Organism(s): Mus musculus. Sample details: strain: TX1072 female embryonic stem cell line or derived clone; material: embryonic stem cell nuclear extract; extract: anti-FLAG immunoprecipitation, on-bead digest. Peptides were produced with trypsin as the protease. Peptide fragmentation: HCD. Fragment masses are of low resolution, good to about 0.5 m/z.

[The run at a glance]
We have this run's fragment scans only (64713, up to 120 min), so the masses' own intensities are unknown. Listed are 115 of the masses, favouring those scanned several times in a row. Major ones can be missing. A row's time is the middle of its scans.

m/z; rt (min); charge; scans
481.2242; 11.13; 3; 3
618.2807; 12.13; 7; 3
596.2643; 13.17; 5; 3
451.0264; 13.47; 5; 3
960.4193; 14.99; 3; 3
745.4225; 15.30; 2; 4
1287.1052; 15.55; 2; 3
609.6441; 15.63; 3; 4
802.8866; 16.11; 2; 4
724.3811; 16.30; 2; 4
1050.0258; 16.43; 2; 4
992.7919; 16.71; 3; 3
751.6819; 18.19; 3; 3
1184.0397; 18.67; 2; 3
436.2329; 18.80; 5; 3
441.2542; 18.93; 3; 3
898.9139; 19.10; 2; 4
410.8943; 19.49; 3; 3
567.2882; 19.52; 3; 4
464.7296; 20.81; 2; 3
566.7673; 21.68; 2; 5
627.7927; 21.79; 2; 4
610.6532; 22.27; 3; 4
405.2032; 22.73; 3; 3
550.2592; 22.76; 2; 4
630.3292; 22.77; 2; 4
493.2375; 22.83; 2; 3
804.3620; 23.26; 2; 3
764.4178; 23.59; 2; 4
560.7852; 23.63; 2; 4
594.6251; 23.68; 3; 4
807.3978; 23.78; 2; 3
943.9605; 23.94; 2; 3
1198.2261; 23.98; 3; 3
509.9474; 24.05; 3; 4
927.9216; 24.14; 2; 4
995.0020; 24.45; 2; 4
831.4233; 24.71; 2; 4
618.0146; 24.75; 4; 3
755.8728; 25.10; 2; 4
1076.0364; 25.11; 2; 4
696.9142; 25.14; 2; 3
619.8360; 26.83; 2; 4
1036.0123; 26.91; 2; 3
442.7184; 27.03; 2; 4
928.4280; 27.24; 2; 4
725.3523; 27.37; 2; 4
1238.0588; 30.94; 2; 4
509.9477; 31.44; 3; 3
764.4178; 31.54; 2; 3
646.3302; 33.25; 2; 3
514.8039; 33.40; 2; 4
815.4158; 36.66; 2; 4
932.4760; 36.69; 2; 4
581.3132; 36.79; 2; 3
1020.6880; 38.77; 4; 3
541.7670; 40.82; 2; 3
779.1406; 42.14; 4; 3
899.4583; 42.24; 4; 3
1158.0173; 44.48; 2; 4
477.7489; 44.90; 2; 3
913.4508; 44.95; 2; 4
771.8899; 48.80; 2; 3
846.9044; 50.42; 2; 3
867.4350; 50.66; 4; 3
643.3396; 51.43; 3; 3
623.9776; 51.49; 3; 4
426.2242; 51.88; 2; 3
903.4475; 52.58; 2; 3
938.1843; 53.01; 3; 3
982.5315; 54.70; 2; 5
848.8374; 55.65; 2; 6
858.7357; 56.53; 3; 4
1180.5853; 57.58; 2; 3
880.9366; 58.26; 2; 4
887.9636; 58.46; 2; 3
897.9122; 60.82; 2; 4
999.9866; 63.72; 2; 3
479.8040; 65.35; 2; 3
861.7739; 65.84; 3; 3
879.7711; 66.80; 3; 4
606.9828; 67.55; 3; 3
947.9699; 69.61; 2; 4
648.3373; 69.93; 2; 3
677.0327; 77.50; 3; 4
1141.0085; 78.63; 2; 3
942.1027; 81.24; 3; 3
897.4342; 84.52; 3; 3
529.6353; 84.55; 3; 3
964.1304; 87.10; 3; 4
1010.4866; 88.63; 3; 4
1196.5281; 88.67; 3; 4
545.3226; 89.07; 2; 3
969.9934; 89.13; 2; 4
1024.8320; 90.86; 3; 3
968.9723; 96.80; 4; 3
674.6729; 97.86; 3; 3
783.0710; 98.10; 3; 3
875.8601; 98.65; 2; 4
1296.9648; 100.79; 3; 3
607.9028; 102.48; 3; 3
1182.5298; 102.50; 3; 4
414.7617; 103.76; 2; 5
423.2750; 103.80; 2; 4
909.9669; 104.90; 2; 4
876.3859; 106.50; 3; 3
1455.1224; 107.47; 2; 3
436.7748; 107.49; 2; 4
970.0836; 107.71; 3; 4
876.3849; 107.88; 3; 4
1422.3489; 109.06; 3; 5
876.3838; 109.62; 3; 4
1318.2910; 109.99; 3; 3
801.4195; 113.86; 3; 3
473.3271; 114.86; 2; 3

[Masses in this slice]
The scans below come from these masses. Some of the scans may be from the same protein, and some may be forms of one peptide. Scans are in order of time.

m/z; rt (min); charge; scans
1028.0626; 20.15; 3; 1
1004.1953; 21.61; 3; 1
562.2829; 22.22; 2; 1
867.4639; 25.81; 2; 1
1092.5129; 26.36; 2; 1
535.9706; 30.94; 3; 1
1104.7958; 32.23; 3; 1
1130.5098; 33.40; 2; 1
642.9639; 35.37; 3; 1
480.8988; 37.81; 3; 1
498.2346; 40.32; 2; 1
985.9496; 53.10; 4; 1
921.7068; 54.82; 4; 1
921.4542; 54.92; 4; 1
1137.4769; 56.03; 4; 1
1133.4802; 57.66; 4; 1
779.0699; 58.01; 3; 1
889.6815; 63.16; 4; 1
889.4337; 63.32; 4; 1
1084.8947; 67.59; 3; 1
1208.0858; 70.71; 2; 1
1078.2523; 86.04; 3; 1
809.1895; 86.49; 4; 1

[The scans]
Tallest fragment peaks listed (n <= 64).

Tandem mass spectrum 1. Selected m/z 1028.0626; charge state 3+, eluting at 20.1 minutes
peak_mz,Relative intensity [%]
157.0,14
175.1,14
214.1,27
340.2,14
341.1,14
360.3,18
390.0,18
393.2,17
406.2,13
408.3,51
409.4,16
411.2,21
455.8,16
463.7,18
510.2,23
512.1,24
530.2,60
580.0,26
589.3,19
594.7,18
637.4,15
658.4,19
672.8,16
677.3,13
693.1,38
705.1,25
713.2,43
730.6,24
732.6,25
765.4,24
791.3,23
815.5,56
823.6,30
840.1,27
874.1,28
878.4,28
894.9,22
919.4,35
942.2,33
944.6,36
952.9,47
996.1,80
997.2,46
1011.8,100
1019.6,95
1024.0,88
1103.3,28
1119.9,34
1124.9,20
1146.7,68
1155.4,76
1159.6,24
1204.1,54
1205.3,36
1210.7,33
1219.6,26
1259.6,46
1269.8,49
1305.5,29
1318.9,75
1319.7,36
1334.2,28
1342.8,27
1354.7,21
Proposed sequence: GSSSGATQDSDSSATCS(ph)ADEVDEPEGGDKGR, 65%; GSSSGATQDSDSSAT(ph)CSADEVDEPEGGDKGR, 10%; GSSSGATQDSDSS(ph)ATCSADEVDEPEGGDKGR, 10%; anything else, 15%
Positional isomers that this scan does not fully resolve.
From: Nuclear receptor corepressor 2 (Ncor2, Q9WU42)
Fragment assignments, taking the likeliest candidate: y1-H2O (157.0) | y1 (175.1) | b3-H2O or y2-H2O (214.1) | y3 (360.3) | y8(2+) (408.3) | b7-H2O or y10(2+) (530.2) | y11(2+) (580.0) | y6 (589.3) | b8-H2O (658.4) | b9 (791.3) | y8 (815.5) | y16-H3PO4(2+) (823.6) | y17-H3PO4(2+) (874.1) | b10 (878.4) | y9 (944.6) | y19-H3PO4(2+) (952.9) | y21(2+) (1103.3) | y22(2+) (1146.7) | y23(2+) (1204.1) | y25-H3PO4(2+) (1269.8) | y25(2+) (1318.9)

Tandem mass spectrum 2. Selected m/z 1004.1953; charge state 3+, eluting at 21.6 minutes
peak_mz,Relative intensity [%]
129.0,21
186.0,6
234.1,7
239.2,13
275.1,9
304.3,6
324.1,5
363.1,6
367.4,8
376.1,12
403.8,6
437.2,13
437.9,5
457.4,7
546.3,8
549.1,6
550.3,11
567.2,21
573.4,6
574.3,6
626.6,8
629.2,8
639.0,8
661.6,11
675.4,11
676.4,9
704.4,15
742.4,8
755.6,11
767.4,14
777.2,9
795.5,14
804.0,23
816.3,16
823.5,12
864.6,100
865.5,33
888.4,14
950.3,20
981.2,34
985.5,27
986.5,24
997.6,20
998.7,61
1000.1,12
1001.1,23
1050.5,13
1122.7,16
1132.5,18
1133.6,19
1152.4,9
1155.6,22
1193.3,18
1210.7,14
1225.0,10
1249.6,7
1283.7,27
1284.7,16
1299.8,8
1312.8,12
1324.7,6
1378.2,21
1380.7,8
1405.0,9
Proposed sequence: KQQQLEEEAAKPPEPEKPVSPPPIESK, 99%
From: Nuclear receptor corepressor 2 (Ncor2, Q9WU42)
Fragment assignments: y1-H2O or b2(2+) (129.0) | y2 (234.1) | y3 (363.1) | b3-H2O (367.4) | y5 (573.4) | b5 (626.6) | b6 (755.6) | y7 (767.4) | b14(2+) (804.0) | y15(2+) (816.3) | y16(2+) (864.6) | b17(2+) (981.2) | a8 (985.5) | y10 (1050.5) | b20(2+) (1122.7) | b10 (1155.6) | y22(2+) (1193.3) | b22-H2O(2+) (1210.7) | y23(2+) (1249.6) | b11 (1283.7) | b11 iso1 (1284.7) | b24(2+) (1324.7) | y25(2+) (1378.2) | b12 (1380.7)

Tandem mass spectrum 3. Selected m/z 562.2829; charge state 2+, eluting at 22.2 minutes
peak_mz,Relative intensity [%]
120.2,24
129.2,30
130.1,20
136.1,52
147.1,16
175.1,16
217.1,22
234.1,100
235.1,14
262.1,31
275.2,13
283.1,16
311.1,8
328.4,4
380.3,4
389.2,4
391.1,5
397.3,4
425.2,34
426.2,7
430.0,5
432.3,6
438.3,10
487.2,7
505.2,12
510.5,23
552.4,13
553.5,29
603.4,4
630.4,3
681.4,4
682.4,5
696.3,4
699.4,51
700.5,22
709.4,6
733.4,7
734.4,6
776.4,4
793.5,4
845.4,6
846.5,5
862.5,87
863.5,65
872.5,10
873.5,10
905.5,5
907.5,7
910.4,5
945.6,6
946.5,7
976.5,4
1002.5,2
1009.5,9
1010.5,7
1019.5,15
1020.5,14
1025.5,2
Proposed sequence: NFYFNYKK, 99%
From: Nuclear receptor corepressor 2 (Ncor2, Q9WU42)
Fragment assignments: Imm-F (120.2) | y1-H2O (129.2) | Imm-Y (136.1) | y1 (147.1) | a2 (234.1) | b2 (262.1) | y2 (275.2) | a3 (397.3) | b3 (425.2) | b3 iso1 (426.2) | y3 (438.3) | y7(2+) (505.2) | y4 (552.4) | precursor-H2O(2+) (553.5) | y5-H2O (681.4) | y5-NH3 (682.4) | y5 (699.4) | y5 iso1 (700.5) | y6-NH3 (845.4) | y6 (862.5) | y7 (1009.5) | y7 iso1 (1010.5)

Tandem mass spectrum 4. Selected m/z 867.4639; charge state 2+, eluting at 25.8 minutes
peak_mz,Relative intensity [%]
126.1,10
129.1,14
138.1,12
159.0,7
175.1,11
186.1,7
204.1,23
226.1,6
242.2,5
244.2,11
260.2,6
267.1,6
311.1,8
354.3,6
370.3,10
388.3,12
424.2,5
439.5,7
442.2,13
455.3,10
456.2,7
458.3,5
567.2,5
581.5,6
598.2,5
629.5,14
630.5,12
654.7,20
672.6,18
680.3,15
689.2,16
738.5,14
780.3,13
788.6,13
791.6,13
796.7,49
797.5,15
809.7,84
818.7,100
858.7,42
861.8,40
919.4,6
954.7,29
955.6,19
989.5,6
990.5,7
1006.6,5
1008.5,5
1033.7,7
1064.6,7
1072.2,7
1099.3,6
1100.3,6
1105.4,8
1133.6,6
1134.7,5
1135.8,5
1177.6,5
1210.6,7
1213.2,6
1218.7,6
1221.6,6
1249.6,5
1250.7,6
Proposed sequence: ASTS(ph)PQKPLDLKQLK, 80%; AST(ph)SPQKPLDLKQLK, 15%
Positional isomers that this scan does not fully resolve.
From: Nuclear receptor corepressor 2 (Ncor2, Q9WU42)
Fragment assignments, taking the likeliest candidate: y1-H2O (129.1) | b2 (159.0) | y3-H2O (370.3) | y3 (388.3) | y5 (629.5) | y11(2+) (654.7) | y12-H3PO4(2+) or b13-H3PO4(2+) (689.2) | b7 (780.3) | y13(2+) (788.6) | precursor-H3PO4(2+) (818.7) | precursor-H2O(2+) (858.7) | y8 (954.7) | y8 iso1 (955.6) | b9 (990.5) | y9-H2O (1064.6) | b10 (1105.4) | b11 (1218.7)

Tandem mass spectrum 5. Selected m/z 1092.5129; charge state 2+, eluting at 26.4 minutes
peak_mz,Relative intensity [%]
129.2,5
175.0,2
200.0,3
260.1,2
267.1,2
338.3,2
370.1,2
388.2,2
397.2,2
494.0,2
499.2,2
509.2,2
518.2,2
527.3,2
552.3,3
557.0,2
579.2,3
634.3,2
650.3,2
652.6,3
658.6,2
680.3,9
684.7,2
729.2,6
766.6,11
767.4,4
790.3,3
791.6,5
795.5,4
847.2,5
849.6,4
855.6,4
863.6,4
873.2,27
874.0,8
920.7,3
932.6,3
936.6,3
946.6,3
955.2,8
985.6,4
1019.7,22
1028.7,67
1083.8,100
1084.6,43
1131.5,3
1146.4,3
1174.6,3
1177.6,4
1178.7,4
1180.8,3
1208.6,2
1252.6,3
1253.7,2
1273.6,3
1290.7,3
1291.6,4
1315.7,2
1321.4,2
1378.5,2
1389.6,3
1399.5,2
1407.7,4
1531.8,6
Proposed sequence: QVTNMWSEQERDTFREK, 99%
From: Nuclear receptor corepressor 2 (Ncor2, Q9WU42)
Fragment assignments: y1-H2O (129.2) | a2 (200.0) | y4 (579.2) | y5 (680.3) | y6 (795.5) | b7 (847.2) | b16(2+) or y16-H2O(2+) (1019.7) | y16(2+) (1028.7) | precursor-H2O(2+) (1083.8) | y9 (1208.6) | b11 (1389.6) | y11-NH3 (1407.7)

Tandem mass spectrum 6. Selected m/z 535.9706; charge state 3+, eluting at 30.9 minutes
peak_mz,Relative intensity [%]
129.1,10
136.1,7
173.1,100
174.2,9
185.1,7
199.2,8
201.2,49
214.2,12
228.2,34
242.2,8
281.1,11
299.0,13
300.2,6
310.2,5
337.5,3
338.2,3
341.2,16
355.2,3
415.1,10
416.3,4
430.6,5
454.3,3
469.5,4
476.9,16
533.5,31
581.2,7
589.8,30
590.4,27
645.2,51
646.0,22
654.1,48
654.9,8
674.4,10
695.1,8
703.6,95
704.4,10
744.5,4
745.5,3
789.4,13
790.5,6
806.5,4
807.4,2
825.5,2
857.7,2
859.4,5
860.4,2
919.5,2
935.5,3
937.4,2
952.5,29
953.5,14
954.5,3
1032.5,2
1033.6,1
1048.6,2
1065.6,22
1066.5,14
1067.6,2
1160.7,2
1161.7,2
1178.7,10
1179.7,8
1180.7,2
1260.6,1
Proposed sequence: SIVQIIYDENRKK, 50%; SLVQIIYDENRKK, 50%
Mass alone cannot separate the I and L versions.
From: Nuclear receptor corepressor 2 (Ncor2, Q9WU42) (or a close relative)
Fragment assignments, taking the likeliest candidate: y1-H2O (129.1) | Imm-Y (136.1) | a2 (173.1) | b2 (201.2) | b3 (300.2) | y7(2+) (476.9) | y8(2+) (533.5) | y9(2+) (589.8) | y10(2+) (654.1) | y5 (674.4) | y11(2+) (703.6) | y6 (789.4) | y6 iso1 (790.5) | y7-NH3 (935.5) | y7 (952.5) | y7 iso1 (953.5) | y8 (1065.6) | y8 iso1 (1066.5) | y9 (1178.7) | y9 iso1 (1179.7)

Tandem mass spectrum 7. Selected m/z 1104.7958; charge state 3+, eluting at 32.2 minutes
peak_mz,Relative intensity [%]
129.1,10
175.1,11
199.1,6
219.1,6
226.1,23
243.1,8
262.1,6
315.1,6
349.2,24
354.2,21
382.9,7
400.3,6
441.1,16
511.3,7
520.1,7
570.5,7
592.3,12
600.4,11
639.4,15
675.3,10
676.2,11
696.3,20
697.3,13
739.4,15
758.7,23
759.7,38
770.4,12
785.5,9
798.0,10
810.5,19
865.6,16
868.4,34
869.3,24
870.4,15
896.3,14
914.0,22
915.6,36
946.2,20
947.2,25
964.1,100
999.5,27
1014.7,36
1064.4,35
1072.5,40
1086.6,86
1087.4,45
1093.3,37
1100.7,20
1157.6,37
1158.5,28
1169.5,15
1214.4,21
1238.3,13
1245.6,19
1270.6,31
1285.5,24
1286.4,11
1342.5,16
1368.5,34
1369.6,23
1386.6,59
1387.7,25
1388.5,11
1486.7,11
Proposed sequence: SMANEANHEETATPQQSSELASMEM(ox)NESSR, 98%
From: Nuclear receptor corepressor 2 (Ncor2, Q9WU42)
Fragment assignments: y1 (175.1) | b2 (219.1) | y3 (349.2) | y10-H2O(2+) (570.5) | y5 (592.3) | y6 (739.4) | y7 (868.4) | y7 iso1 (869.3) | b17(2+) (914.0) | y16(2+) (915.6) | y17(2+) (964.1) | y8 (999.5) | y18(2+) (1014.7) | y9 (1086.6) | y9 iso1 (1087.4) | y20(2+) (1100.7) | y10 (1157.6) | y10 iso1 (1158.5) | b11 or b23-H2O(2+) (1214.4) | y11 (1270.6) | b12 (1285.5) | b12 iso1 (1286.4) | b13-H2O (1368.5) | b13 (1386.6) | b13 iso1 (1387.7) | y13 (1486.7)

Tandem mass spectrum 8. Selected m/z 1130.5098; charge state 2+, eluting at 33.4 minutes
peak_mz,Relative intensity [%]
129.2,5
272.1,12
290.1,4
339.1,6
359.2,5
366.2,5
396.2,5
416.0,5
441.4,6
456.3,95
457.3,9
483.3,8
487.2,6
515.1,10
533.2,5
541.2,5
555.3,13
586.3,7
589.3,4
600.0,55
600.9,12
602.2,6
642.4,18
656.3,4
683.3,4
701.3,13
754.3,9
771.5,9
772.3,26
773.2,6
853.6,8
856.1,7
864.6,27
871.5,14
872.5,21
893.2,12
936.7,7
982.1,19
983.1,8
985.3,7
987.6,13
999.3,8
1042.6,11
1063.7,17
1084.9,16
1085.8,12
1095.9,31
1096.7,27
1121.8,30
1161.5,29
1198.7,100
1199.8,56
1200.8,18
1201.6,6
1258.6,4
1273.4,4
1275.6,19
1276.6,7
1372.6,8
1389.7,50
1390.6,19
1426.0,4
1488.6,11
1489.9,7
Proposed sequence: VGECSGPAAVNNSSDTESVPSPR, 99%
From: Nuclear receptor corepressor 2 (Ncor2, Q9WU42)
Fragment assignments: a2 (129.2) | y2 (272.1) | y3 (359.2) | y4 (456.3) | y4 iso1 (457.3) | b6-H2O (515.1) | b6 (533.2) | y5 (555.3) | a7 (602.2) | y6 (642.4) | b8-H2O (683.3) | b8 (701.3) | b9-H2O (754.3) | y7 (771.5) | b9 (772.3) | b9 iso1 (773.2) | y17(2+) (864.6) | b10 (871.5) | y8 (872.5) | y18(2+) (893.2) | y19(2+) (936.7) | b11 (985.3) | y9 (987.6) | precursor-H2O(2+) (1121.8) | y11 (1161.5) | y12-NH3 (1258.6) | y12 (1275.6) | y12 iso1 (1276.6) | y13-NH3 (1372.6) | y13 (1389.7) | y13 iso1 (1390.6) | y14 (1488.6)

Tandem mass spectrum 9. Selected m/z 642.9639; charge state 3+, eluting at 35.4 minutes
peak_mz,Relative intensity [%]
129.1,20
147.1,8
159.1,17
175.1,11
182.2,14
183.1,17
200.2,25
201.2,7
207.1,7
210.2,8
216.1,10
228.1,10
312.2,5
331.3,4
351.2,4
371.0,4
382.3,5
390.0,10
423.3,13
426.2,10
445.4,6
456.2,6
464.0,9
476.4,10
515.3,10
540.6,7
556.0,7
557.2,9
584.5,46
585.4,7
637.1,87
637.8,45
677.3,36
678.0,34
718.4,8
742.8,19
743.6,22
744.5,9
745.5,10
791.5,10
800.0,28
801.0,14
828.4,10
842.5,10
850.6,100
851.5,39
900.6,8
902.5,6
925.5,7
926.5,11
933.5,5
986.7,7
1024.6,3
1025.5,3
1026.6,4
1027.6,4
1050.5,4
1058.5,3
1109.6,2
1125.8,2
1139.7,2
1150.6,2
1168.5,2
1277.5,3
Proposed sequence: QVTNMWSEQERDTFR, 99%
From: Nuclear receptor corepressor 2 (Ncor2, Q9WU42)
Fragment assignments: Imm-W (159.1) | y1 (175.1) | a2 (200.2) | b2-H2O (210.2) | b2 (228.1) | y9(3+) (390.0) | y3 (423.3) | b4-NH3 (426.2) | y7(2+) (476.4) | y8(2+) (540.6) | b5-NH3 (557.2) | y9(2+) (584.5) | precursor-H2O(3+) (637.1) | y10(2+) (677.3) | y11(2+) (742.8) | y12(2+) (800.0) | y13(2+) (850.6) | y7-H2O (933.5) | y9-NH3 (1150.6)

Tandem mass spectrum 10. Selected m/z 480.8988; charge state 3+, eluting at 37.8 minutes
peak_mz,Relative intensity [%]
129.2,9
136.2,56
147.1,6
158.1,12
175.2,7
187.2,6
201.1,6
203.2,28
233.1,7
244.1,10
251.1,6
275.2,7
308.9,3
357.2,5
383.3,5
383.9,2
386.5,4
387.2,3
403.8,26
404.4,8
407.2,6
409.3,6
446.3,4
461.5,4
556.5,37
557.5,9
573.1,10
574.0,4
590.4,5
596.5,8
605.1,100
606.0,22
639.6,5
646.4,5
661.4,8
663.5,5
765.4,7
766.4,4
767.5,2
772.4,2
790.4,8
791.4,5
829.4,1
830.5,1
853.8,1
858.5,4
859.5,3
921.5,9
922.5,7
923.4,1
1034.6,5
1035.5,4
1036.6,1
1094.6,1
Proposed sequence: YDQLMEAWEKK, 99%
From: Nuclear receptor corepressor 2 (Ncor2, Q9WU42) (or a close relative)
Fragment assignments: y1-H2O or y2-H2O(2+) (129.2) | Imm-Y (136.2) | y1 (147.1) | a2 (251.1) | y2 (275.2) | y3 (404.4) | b3 (407.2) | y7(2+) (461.5) | y9-H2O(2+) (573.1) | y4 (590.4) | y5 (661.4) | y6-H2O (772.4) | y6 (790.4) | y6 iso1 (791.4) | y7 (921.5) | y7 iso1 (922.5) | y8 (1034.6)

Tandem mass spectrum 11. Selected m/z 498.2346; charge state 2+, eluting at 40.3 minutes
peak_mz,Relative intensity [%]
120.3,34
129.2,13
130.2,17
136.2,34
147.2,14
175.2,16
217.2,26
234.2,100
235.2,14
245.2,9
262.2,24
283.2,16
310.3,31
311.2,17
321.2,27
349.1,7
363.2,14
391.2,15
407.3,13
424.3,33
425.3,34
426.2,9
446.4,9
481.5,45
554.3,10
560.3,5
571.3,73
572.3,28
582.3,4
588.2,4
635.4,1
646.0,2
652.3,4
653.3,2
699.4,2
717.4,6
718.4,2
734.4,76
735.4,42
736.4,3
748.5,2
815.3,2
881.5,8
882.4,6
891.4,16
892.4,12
Against scan 3, the neutral mass is about 128.10 Da lighter. The peaks in common include scan 3's b2, b3 and y1. Shifted by that mass: scan 3's y3 to 310.3 (y2 here), y4 to 424.3 (y3 here), y5 to 571.3 (y4 here), y6 to 734.4 (y5 here), y7 to 881.5 (y6 here).
Proposed sequence: NFYFNYK, 99%
From: Nuclear receptor corepressor 2 (Ncor2, Q9WU42) (or a close relative)
Fragment assignments: Imm-F (120.3) | y1-H2O (129.2) | y1-NH3 (130.2) | Imm-Y (136.2) | y1 (147.2) | a2 (234.2) | b2-NH3 (245.2) | b2 (262.2) | y2 (310.3) | y3-NH3 or b3-H2O (407.3) | y3 (424.3) | b3 (425.3) | b3 iso1 (426.2) | b4-H2O or y4-NH3 (554.3) | y4 (571.3) | b4 (572.3) | y5-NH3 (717.4) | y5-NH3 iso1 (718.4) | y5 (734.4) | y5 iso1 (735.4) | y6 (881.5) | y6 iso1 (882.4)

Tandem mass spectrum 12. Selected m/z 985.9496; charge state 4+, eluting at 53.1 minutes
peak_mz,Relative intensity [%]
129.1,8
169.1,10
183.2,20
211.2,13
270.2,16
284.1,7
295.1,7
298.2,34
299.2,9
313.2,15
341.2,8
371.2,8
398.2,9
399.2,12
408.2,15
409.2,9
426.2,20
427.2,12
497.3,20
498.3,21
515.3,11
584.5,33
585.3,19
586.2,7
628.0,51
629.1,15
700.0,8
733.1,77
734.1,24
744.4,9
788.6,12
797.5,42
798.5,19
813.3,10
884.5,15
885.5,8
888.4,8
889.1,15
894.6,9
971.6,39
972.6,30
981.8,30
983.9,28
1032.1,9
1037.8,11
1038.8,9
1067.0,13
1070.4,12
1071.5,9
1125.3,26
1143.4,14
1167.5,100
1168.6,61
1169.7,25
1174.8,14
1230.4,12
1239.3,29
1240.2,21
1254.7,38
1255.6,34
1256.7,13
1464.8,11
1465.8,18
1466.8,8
Proposed sequence: EGGSLANDSPGDGYHSGAGYSPDGVEPISPVSSPSLTHDK, 90%
From: a variant or close relative of Nuclear receptor corepressor 2 (Ncor2, Q9WU42)
Fragment assignments: y1-H2O (129.1) | b2-H2O (169.1) | b4-H2O (313.2) | y3 (399.2) | b5-H2O (426.2) | b6-H2O (497.3) | b6 (515.3) | y11(2+) (584.5) | y12(2+) (628.0) | y14(2+) (733.1) | b8 (744.4) | y7 (797.5) | y7 iso1 (798.5) | b9-H2O (813.3) | y8 (884.5) | y8 iso1 (885.5) | y9 (971.6) | y9 iso1 (972.6) | y31(3+) (1037.8) | y32(3+) (1067.0) | y10 (1070.4) | y10 iso1 (1071.5) | b24(2+) (1125.3) | y11 (1167.5) | y11 iso1 (1168.6) | b25(2+) (1174.8) | b26(2+) (1239.3) | y12 (1254.7) | y12 iso1 (1255.6) | y14 (1464.8)

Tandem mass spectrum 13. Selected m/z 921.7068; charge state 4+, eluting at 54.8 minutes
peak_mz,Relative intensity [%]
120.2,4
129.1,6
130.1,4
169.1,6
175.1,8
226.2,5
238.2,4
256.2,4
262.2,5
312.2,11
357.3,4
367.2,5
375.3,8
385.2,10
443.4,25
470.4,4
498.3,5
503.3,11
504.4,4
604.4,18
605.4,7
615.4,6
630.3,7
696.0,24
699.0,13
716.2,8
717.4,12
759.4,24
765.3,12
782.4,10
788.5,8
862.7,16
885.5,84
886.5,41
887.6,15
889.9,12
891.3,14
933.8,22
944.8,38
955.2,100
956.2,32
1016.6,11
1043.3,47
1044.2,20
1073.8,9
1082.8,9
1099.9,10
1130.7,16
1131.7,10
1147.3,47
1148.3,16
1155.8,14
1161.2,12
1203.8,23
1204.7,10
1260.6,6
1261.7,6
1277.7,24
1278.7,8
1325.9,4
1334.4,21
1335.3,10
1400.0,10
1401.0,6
Proposed sequence: KLNTHNRNEPEYNIGQPGTEIFNMPAITGAGGGGK picked at isotope +1, 65%; KLNTHNRNEPEYN(deam)IGQPGTEIFNMPAITGAGGGGK, 5%; KLN(deam)THNRNEPEYNIGQPGTEIFNMPAITGAGGGGK, 5%; anything else, 25%
From: a variant or close relative of Nuclear receptor corepressor 2 (Ncor2, Q9WU42), if the peptide is right
Fragment assignments, taking the likeliest candidate: Imm-F (120.2) | y1-H2O (129.1) | y5-H2O (357.3) | y5 (375.3) | y11(2+) (443.4) | y7 (503.3) | y7 iso1 (504.4) | y8 (604.4) | y8 iso1 (605.4) | y15(2+) (696.0) | y9 (717.4) | b20(3+) (765.3) | y10 (788.5) | b14(2+) (862.7) | y11 (885.5) | y11 iso1 (886.5) | b23(3+) (889.9) | b15(2+) (891.3) | b24(3+) (933.8) | b16(2+) (955.2) | y12 (1016.6) | b19(2+) (1082.8) | y13 (1130.7) | y13 iso1 (1131.7) | b20(2+) (1147.3) | b21(2+) (1203.8) | y14-NH3 (1260.6) | y14-NH3 iso1 (1261.7) | y14 (1277.7) | y14 iso1 (1278.7) | b23(2+) (1334.4) | b24(2+) (1400.0)

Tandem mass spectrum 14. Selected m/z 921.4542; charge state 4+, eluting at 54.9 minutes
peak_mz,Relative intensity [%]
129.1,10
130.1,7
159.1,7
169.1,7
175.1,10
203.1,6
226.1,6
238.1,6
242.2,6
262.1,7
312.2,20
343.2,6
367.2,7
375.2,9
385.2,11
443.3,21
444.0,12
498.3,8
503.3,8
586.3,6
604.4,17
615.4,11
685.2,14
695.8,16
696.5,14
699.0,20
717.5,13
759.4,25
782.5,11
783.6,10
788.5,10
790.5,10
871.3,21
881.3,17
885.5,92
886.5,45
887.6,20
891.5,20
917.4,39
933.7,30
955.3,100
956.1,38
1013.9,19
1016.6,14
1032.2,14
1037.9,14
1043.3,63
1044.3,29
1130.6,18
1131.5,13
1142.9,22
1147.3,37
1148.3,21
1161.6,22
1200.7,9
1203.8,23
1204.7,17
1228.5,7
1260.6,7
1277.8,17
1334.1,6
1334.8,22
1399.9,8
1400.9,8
Proposed sequence: KLNTHNRNEPEYNIGQPGTEIFNMPAITGAGGGGK, 90%
From: a variant or close relative of Nuclear receptor corepressor 2 (Ncor2, Q9WU42)
Fragment assignments: y1-H2O (129.1) | b2 (242.2) | y5 (375.2) | y11(2+) (443.3) | y7 (503.3) | y8-H2O (586.3) | y8 (604.4) | y15(2+) (695.8) | y9 (717.5) | y10 (788.5) | y11 (885.5) | y11 iso1 (886.5) | precursor-H2O(4+) (917.4) | b24(3+) (933.7) | b16(2+) (955.3) | y12 (1016.6) | b18(2+) (1032.2) | y13 (1130.6) | y13 iso1 (1131.5) | b20(2+) (1147.3) | b21(2+) (1203.8) | y14-NH3 (1260.6) | y14 (1277.8) | b23(2+) (1334.1) | b24(2+) (1399.9)

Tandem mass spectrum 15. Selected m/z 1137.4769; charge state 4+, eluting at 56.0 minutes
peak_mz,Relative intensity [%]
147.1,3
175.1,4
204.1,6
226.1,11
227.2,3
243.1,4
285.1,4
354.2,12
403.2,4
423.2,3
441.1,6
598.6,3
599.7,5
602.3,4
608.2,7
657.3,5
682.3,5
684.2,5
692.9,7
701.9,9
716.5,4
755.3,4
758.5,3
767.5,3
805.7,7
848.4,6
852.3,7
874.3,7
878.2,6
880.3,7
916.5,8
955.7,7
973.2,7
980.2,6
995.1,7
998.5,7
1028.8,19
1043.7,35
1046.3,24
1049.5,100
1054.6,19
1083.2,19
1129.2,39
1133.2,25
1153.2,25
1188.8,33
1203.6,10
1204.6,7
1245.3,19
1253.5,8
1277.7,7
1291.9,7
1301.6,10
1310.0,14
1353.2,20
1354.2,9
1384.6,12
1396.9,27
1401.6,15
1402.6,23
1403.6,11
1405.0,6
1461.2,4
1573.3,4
Proposed sequence: SM(ox)ANEANHEETATPQQSSELASMEMNESSRWTEEEMETAK, 90%
From: Nuclear receptor corepressor 2 (Ncor2, Q9WU42)
Fragment assignments: y1 (147.1) | b4-NH3 (403.2) | b6-H2O (602.3) | b13(2+) (701.9) | y27(3+) or y9-H2O (1049.5) | y28(3+) (1083.2) | b10 (1129.2) | precursor-H2O(4+) (1133.2) | y19(2+) (1153.2) | y20(2+) (1188.8) | y21(2+) (1245.3) | y10 (1253.5) | b12 (1301.6) | y22(2+) or y34(3+) (1310.0) | y23(2+) (1353.2) | b13-H2O (1384.6) | y24(2+) (1396.9) | b13 (1402.6) | b13 iso1 (1403.6) | y27(2+) (1573.3)

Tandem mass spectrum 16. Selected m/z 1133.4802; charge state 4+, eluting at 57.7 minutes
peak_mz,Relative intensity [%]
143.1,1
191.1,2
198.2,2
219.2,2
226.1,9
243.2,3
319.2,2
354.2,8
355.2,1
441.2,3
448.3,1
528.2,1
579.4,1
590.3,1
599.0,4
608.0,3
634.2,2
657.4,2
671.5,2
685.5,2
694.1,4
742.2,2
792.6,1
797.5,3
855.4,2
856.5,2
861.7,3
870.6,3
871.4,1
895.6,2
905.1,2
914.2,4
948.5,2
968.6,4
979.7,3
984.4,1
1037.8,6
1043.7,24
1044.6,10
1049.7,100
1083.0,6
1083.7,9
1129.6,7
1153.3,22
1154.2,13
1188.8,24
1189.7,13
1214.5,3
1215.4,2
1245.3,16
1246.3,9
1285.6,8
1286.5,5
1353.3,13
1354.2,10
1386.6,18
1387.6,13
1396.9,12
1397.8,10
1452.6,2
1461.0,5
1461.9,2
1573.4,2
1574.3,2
Compared with scan 15, this peptide measures about 15.99 Da lighter. The peaks in common include scan 15's y19(2+), y20(2+), y21(2+), y24(2+), y27(2+) and y28(3+). Shifted by that mass, divided by the ion's charge: scan 15's b12 to 1285.6, b13 to 1386.6, b13(2+) to 694.1.
Proposed sequence: SMANEANHEETATPQQSSELASMEMNESSRWTEEEMETAK, 99%
From: Nuclear receptor corepressor 2 (Ncor2, Q9WU42)
Fragment assignments: a2 (191.1) | b2 (219.2) | y3 (319.2) | b11(2+) (608.0) | b13(2+) (694.1) | b8 (855.4) | b16(2+) (870.6) | y16(2+) (979.7) | b9 (984.4) | y28(3+) (1083.0) | y19(2+) (1153.3) | y20(2+) (1188.8) | b11 (1214.5) | b11 iso1 (1215.4) | y21(2+) (1245.3) | b12 (1285.6) | b12 iso1 (1286.5) | y23(2+) or b25(2+) (1353.3) | b13 (1386.6) | b13 iso1 (1387.6) | y24(2+) (1396.9) | y25(2+) (1461.0) | y27(2+) (1573.4)

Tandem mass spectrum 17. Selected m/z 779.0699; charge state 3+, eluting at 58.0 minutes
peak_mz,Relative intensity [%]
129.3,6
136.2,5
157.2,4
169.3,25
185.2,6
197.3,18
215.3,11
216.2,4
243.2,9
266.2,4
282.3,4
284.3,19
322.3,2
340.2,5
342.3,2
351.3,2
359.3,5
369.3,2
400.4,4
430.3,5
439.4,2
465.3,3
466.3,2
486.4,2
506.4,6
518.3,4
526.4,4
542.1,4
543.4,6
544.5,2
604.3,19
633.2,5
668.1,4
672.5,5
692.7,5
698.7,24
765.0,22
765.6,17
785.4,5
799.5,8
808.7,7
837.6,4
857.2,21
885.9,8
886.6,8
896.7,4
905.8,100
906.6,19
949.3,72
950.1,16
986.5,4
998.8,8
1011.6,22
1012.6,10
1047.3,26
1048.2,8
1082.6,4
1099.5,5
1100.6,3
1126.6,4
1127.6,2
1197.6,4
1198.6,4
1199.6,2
Proposed sequence: LEPVSPPSPPHADPELELAPSR, 99%
From: Nuclear receptor corepressor 2 (Ncor2, Q9WU42)
Fragment assignments: a2 (215.3) | b2 (243.2) | b3 (340.2) | y3 (359.3) | y4 (430.3) | b4 (439.4) | y9(2+) (506.4) | y5 (543.4) | y5 iso1 (544.5) | y17(3+) (604.3) | y6 (672.5) | y20(3+) (698.7) | y14(2+) (765.0) | y7 (785.4) | y15(2+) (808.7) | y16(2+) (857.2) | y17(2+) (905.8) | y18(2+) (949.3) | y19(2+) (998.8) | y9 (1011.6) | y9 iso1 (1012.6) | y20(2+) (1047.3) | y10 (1126.6) | y10 iso1 (1127.6) | y11 (1197.6)

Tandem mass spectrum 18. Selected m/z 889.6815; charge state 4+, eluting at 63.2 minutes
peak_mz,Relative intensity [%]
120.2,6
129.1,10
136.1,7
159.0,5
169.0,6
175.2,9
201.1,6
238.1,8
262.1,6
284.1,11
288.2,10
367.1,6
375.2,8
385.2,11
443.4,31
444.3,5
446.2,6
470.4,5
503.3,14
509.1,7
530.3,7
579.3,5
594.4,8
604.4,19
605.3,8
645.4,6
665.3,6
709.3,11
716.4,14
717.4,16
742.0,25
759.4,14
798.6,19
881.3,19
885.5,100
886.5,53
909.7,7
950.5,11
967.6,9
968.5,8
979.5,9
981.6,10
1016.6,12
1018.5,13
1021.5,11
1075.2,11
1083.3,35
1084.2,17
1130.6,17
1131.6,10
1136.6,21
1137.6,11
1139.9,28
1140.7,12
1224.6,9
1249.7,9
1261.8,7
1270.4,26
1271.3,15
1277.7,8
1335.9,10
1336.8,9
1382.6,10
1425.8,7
Proposed sequence: LNTHNRNEPEYNIGQPGTEIFNMPAITGAGGGGK picked at isotope +1, 60%; LNTHNRNEPEYNIGQ(deam)PGTEIFNMPAITGAGGGGK, 15%; LNTHNRNEPEYN(deam)IGQPGTEIFNMPAITGAGGGGK, 5%; anything else, 20%
From: a variant or close relative of Nuclear receptor corepressor 2 (Ncor2, Q9WU42), if the peptide is right
Fragment assignments, taking the likeliest candidate: Imm-F (120.2) | y1-H2O (129.1) | Imm-Y (136.1) | y5 (375.2) | y11(2+) (443.4) | y6 (446.2) | y7 (503.3) | y12(2+) (509.1) | y8 (604.4) | y8 iso1 (605.3) | y9 (717.4) | b12(2+) (742.0) | b13(2+) (798.6) | y11 (885.5) | y11 iso1 (886.5) | b8 (979.5) | y12 (1016.6) | b18(2+) or b27(3+) (1018.5) | b19(2+) (1083.3) | y13 (1130.6) | y13 iso1 (1131.6) | b20(2+) (1139.9) | b22(2+) (1270.4) | y14 (1277.7) | b23(2+) (1335.9)

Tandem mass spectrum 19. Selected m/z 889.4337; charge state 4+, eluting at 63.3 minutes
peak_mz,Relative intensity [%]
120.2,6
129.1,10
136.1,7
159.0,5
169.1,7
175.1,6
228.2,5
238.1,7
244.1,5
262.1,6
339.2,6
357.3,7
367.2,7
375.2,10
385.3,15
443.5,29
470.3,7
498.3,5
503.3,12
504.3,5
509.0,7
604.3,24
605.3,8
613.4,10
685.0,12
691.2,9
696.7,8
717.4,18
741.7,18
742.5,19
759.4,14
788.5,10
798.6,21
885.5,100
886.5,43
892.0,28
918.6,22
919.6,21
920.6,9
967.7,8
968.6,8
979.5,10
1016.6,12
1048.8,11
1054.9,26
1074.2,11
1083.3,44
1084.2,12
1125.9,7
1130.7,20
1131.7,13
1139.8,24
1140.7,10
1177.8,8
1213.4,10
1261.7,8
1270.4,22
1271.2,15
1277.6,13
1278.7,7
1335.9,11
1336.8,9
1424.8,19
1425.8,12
Relative to scan 14, the neutral mass is about 128.08 Da lighter. The peaks in common include that scan's y8, y9, y10, y11, y11(2+), y12, y13 and y14. Moved by the same mass, divided by the ion's charge: scan 14's b20(2+) to 1083.3 (b19(2+) here), b21(2+) to 1139.8 (b20(2+) here), b23(2+) to 1270.4 (b22(2+) here), b24(2+) to 1335.9 (b23(2+) here).
Proposed sequence: LNTHNRNEPEYNIGQPGTEIFNMPAITGAGGGGK, 90%
From: a variant or close relative of Nuclear receptor corepressor 2 (Ncor2, Q9WU42)
Fragment assignments: Imm-F (120.2) | y1-H2O (129.1) | Imm-Y (136.1) | b2 (228.2) | y3-NH3 (244.1) | y5-H2O (357.3) | y5 (375.2) | y11(2+) (443.5) | y7 (503.3) | y7 iso1 (504.3) | y12(2+) (509.0) | y8 (604.3) | y8 iso1 (605.3) | b11(2+) (685.0) | y9 (717.4) | b12(2+) (741.7) | y10 (788.5) | b13(2+) (798.6) | y11 (885.5) | y11 iso1 (886.5) | b8 (979.5) | y12 (1016.6) | b19(2+) (1083.3) | y13 (1130.7) | y13 iso1 (1131.7) | b20(2+) (1139.8) | b21(2+) (1213.4) | b22(2+) (1270.4) | y14 (1277.6) | y14 iso1 (1278.7) | b23(2+) (1335.9)

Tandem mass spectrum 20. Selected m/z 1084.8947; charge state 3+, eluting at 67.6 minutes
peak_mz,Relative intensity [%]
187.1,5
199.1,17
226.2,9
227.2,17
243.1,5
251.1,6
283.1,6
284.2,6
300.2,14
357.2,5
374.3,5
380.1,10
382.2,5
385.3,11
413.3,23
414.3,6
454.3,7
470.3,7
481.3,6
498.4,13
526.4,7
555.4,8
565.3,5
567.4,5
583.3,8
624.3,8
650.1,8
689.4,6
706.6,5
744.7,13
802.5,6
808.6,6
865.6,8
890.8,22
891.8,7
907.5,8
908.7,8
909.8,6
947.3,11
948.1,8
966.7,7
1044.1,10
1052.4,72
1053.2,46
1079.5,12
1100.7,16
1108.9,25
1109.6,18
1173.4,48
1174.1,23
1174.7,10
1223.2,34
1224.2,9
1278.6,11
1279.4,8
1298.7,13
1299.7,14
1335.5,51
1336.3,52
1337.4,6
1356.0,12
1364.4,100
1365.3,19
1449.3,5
Proposed sequence: ILEGLGPQVELPLYNQPSDTRQ(deam)YHENIK, 40%; ILEGLGPQVELPLYN(deam)QPSDTRQYHENIK, 20%; ILEGLGPQVELPLYNQ(deam)PSDTRQYHENIK, 15%; anything else, 25%
Positional isomers that this scan does not fully resolve.
From: Nuclear receptor corepressor 2 (Ncor2, Q9WU42), if the peptide is right
Fragment assignments, taking the likeliest candidate: a2 (199.1) | b2 (227.2) | y3-NH3 (357.2) | y3 (374.3) | a4 (385.3) | b4 (413.3) | b4 iso1 (414.3) | a5 (498.4) | b5 (526.4) | a6 (555.4) | b6-H2O (565.3) | b6 (583.3) | y12(2+) (744.7) | b8 (808.6) | y22(3+) (890.8) | b9 (907.5) | y15(2+) (947.3) | y17(2+) (1052.4) | y18(2+) (1108.9) | y19(2+) (1173.4) | y20(2+) (1223.2) | y21-NH3(2+) or y21-H2O(2+) (1278.6) | y22(2+) (1335.5) | y23(2+) (1364.4) | y25(2+) (1449.3)

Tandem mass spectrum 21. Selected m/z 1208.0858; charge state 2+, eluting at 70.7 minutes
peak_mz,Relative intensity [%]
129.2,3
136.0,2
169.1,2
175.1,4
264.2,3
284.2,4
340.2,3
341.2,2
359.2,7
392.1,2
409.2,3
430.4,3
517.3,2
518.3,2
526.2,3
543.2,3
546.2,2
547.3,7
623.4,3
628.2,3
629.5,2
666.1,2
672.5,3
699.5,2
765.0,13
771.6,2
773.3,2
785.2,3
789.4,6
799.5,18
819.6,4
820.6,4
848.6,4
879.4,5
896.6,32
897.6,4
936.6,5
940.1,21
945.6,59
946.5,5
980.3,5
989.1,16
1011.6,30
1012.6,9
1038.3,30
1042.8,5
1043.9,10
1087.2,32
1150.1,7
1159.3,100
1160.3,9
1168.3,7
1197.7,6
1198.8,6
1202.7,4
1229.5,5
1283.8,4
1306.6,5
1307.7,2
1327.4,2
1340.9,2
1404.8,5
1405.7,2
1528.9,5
Compared with scan 17, the neutral mass is about 79.97 Da heavier. Shared peaks include that scan's b3, y3, y4, y5, y6, y9, y11 and y14(2+). Shifted by that mass, divided by the ion's charge: that scan's y17(2+) to 945.6, y18(2+) to 989.1, y20(2+) to 1087.2.
Proposed sequence: LEPVSPPS(ph)PPHADPELELAPSR, 99%
From: Nuclear receptor corepressor 2 (Ncor2, Q9WU42)
Fragment assignments: y1 (175.1) | b3 (340.2) | y3 (359.2) | y4 (430.4) | y5 (543.2) | b6 (623.4) | y6 (672.5) | y14(2+) (765.0) | b8-H3PO4 (789.4) | y15-H3PO4(2+) (799.5) | y18-H3PO4(2+) (940.1) | y17(2+) (945.6) | y18(2+) (989.1) | y9 (1011.6) | y9 iso1 (1012.6) | y20-H3PO4(2+) (1038.3) | y20(2+) (1087.2) | precursor-H3PO4(2+) (1159.3) | y11 (1197.7) | y11 iso1 (1198.8) | b13-H3PO4 (1306.6) | b13-H3PO4 iso1 (1307.7) | b13 (1404.8) | b13 iso1 (1405.7) | y14 (1528.9)

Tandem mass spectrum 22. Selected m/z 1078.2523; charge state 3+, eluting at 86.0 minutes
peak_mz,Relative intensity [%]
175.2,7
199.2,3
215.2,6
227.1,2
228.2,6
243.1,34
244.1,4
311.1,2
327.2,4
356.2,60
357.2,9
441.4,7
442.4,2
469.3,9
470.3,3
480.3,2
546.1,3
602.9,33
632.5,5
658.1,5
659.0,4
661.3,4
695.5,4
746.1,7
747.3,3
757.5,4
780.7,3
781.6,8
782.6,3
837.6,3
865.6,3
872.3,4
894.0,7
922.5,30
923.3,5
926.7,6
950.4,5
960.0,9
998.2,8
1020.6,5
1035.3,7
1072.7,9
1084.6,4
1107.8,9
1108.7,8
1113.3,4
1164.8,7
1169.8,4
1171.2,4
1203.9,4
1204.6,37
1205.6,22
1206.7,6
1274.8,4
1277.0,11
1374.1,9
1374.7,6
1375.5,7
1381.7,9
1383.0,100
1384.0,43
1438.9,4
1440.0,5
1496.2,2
Proposed sequence: LELLPDTLLRPSPLLATGQPSGSEDLTKDR, 99%
From: Nuclear receptor corepressor 2 (Ncor2, Q9WU42)
Fragment assignments: y1 (175.2) | a2 (215.2) | b2 (243.1) | b3 (356.2) | b3 iso1 (357.2) | a4 (441.4) | b4 (469.3) | b4 iso1 (470.3) | y11(2+) (602.9) | y5 (632.5) | y13(2+) (695.5) | y14(2+) (746.1) | y6 (747.3) | y15(2+) (781.6) | b16(2+) (872.3) | b17(2+) or y26(3+) (922.5) | y27(3+) (960.0) | y9 (1020.6) | precursor-H2O(3+) (1072.7) | y21(2+) (1113.3) | b10 (1164.8) | y22(2+) (1169.8) | y11 (1204.6) | y11 iso1 (1205.6) | y24(2+) (1277.0) | y26-H2O(2+) or y26-NH3(2+) (1374.1) | y26(2+) (1383.0)

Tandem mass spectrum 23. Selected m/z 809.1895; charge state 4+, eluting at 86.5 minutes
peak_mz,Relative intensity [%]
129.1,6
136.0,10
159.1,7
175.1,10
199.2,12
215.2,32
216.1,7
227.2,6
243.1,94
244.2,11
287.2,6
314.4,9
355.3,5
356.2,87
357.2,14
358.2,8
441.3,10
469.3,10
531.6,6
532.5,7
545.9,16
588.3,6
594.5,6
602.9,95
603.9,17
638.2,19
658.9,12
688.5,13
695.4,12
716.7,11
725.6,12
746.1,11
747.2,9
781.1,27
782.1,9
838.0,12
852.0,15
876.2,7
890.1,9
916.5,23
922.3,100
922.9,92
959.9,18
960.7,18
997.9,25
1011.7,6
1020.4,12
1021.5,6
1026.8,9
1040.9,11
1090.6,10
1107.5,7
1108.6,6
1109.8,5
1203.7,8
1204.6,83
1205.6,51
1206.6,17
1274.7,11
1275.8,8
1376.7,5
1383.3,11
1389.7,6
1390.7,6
Proposed sequence: LELLPDTLLRPSPLLATGQPSGSEDLTKDR picked at isotope +1, 75%; LELLPDTLLR(cit)PSPLLATGQPSGSEDLTKDR, 10%; anything else, 15%
Either deamidation, or the instrument picked a heavier isotope.
From: Nuclear receptor corepressor 2 (Ncor2, Q9WU42), if the peptide is right
Fragment assignments, taking the likeliest candidate: y1 (175.1) | a2 (215.2) | b2 (243.1) | b3 (356.2) | b3 iso1 (357.2) | a4 (441.3) | b4 (469.3) | y11(2+) (602.9) | y13(2+) (695.4) | y14(2+) (746.1) | y16(2+) (838.0) | y7 (876.2) | y25(3+) (890.1) | b17(2+) (922.9) | y27(3+) (959.9) | y28(3+) (997.9) | y9 (1020.4) | y9 iso1 (1021.5) | y29(3+) (1040.9) | y10 (1107.5) | y10 iso1 (1108.6) | y11 (1204.6) | y11 iso1 (1205.6) | y13 (1389.7) | y13 iso1 (1390.7)

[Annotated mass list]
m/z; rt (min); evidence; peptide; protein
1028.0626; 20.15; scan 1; GSSSGATQDSDSSATCS(ph)ADEVDEPEGGDKGR (site uncertain); Ncor2
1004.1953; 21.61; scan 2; KQQQLEEEAAKPPEPEKPVSPPPIESK; Ncor2
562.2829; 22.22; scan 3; NFYFNYKK; Ncor2
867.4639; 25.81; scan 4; ASTS(ph)PQKPLDLKQLK (site uncertain); Ncor2
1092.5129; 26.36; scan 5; QVTNMWSEQERDTFREK; Ncor2
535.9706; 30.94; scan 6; SIVQIIYDENRKK (I or L uncertain); Ncor2 (or a close relative)
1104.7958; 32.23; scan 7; SMANEANHEETATPQQSSELASMEM(ox)NESSR; Ncor2
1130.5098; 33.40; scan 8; VGECSGPAAVNNSSDTESVPSPR; Ncor2
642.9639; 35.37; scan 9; QVTNMWSEQERDTFR; Ncor2
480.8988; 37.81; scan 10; YDQLMEAWEKK; Ncor2 (or a close relative)
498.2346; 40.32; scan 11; NFYFNYK; Ncor2 (or a close relative)
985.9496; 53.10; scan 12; EGGSLANDSPGDGYHSGAGYSPDGVEPISPVSSPSLTHDK; a variant or close relative of Ncor2
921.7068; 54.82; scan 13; KLNTHNRNEPEYNIGQPGTEIFNMPAITGAGGGGK picked at isotope +1 (uncertain); a variant or close relative of Ncor2, if the peptide is right
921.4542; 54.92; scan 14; KLNTHNRNEPEYNIGQPGTEIFNMPAITGAGGGGK; a variant or close relative of Ncor2
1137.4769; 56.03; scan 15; SM(ox)ANEANHEETATPQQSSELASMEMNESSRWTEEEMETAK; Ncor2
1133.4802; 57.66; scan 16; SMANEANHEETATPQQSSELASMEMNESSRWTEEEMETAK; Ncor2
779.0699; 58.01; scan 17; LEPVSPPSPPHADPELELAPSR; Ncor2
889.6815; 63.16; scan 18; LNTHNRNEPEYNIGQPGTEIFNMPAITGAGGGGK picked at isotope +1 (uncertain); a variant or close relative of Ncor2, if the peptide is right
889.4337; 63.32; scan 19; LNTHNRNEPEYNIGQPGTEIFNMPAITGAGGGGK; a variant or close relative of Ncor2
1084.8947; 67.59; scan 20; ILEGLGPQVELPLYNQPSDTRQ(deam)YHENIK (only a guess); Ncor2, if the peptide is right
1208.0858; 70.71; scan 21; LEPVSPPS(ph)PPHADPELELAPSR; Ncor2
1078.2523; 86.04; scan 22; LELLPDTLLRPSPLLATGQPSGSEDLTKDR; Ncor2
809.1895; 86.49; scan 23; LELLPDTLLRPSPLLATGQPSGSEDLTKDR picked at isotope +1 (uncertain); Ncor2, if the peptide is right

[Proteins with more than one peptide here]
- Scans 1, 2, 3, 4, 5, 6, 7, 8, 9, 10, 11, 12, 14, 15, 16, 17, 19, 21 and 22: 17 peptides of Nuclear receptor corepressor 2 (Ncor2, Q9WU42) or of its close relatives. Scans 13, 18, 20 and 23 may belong here too.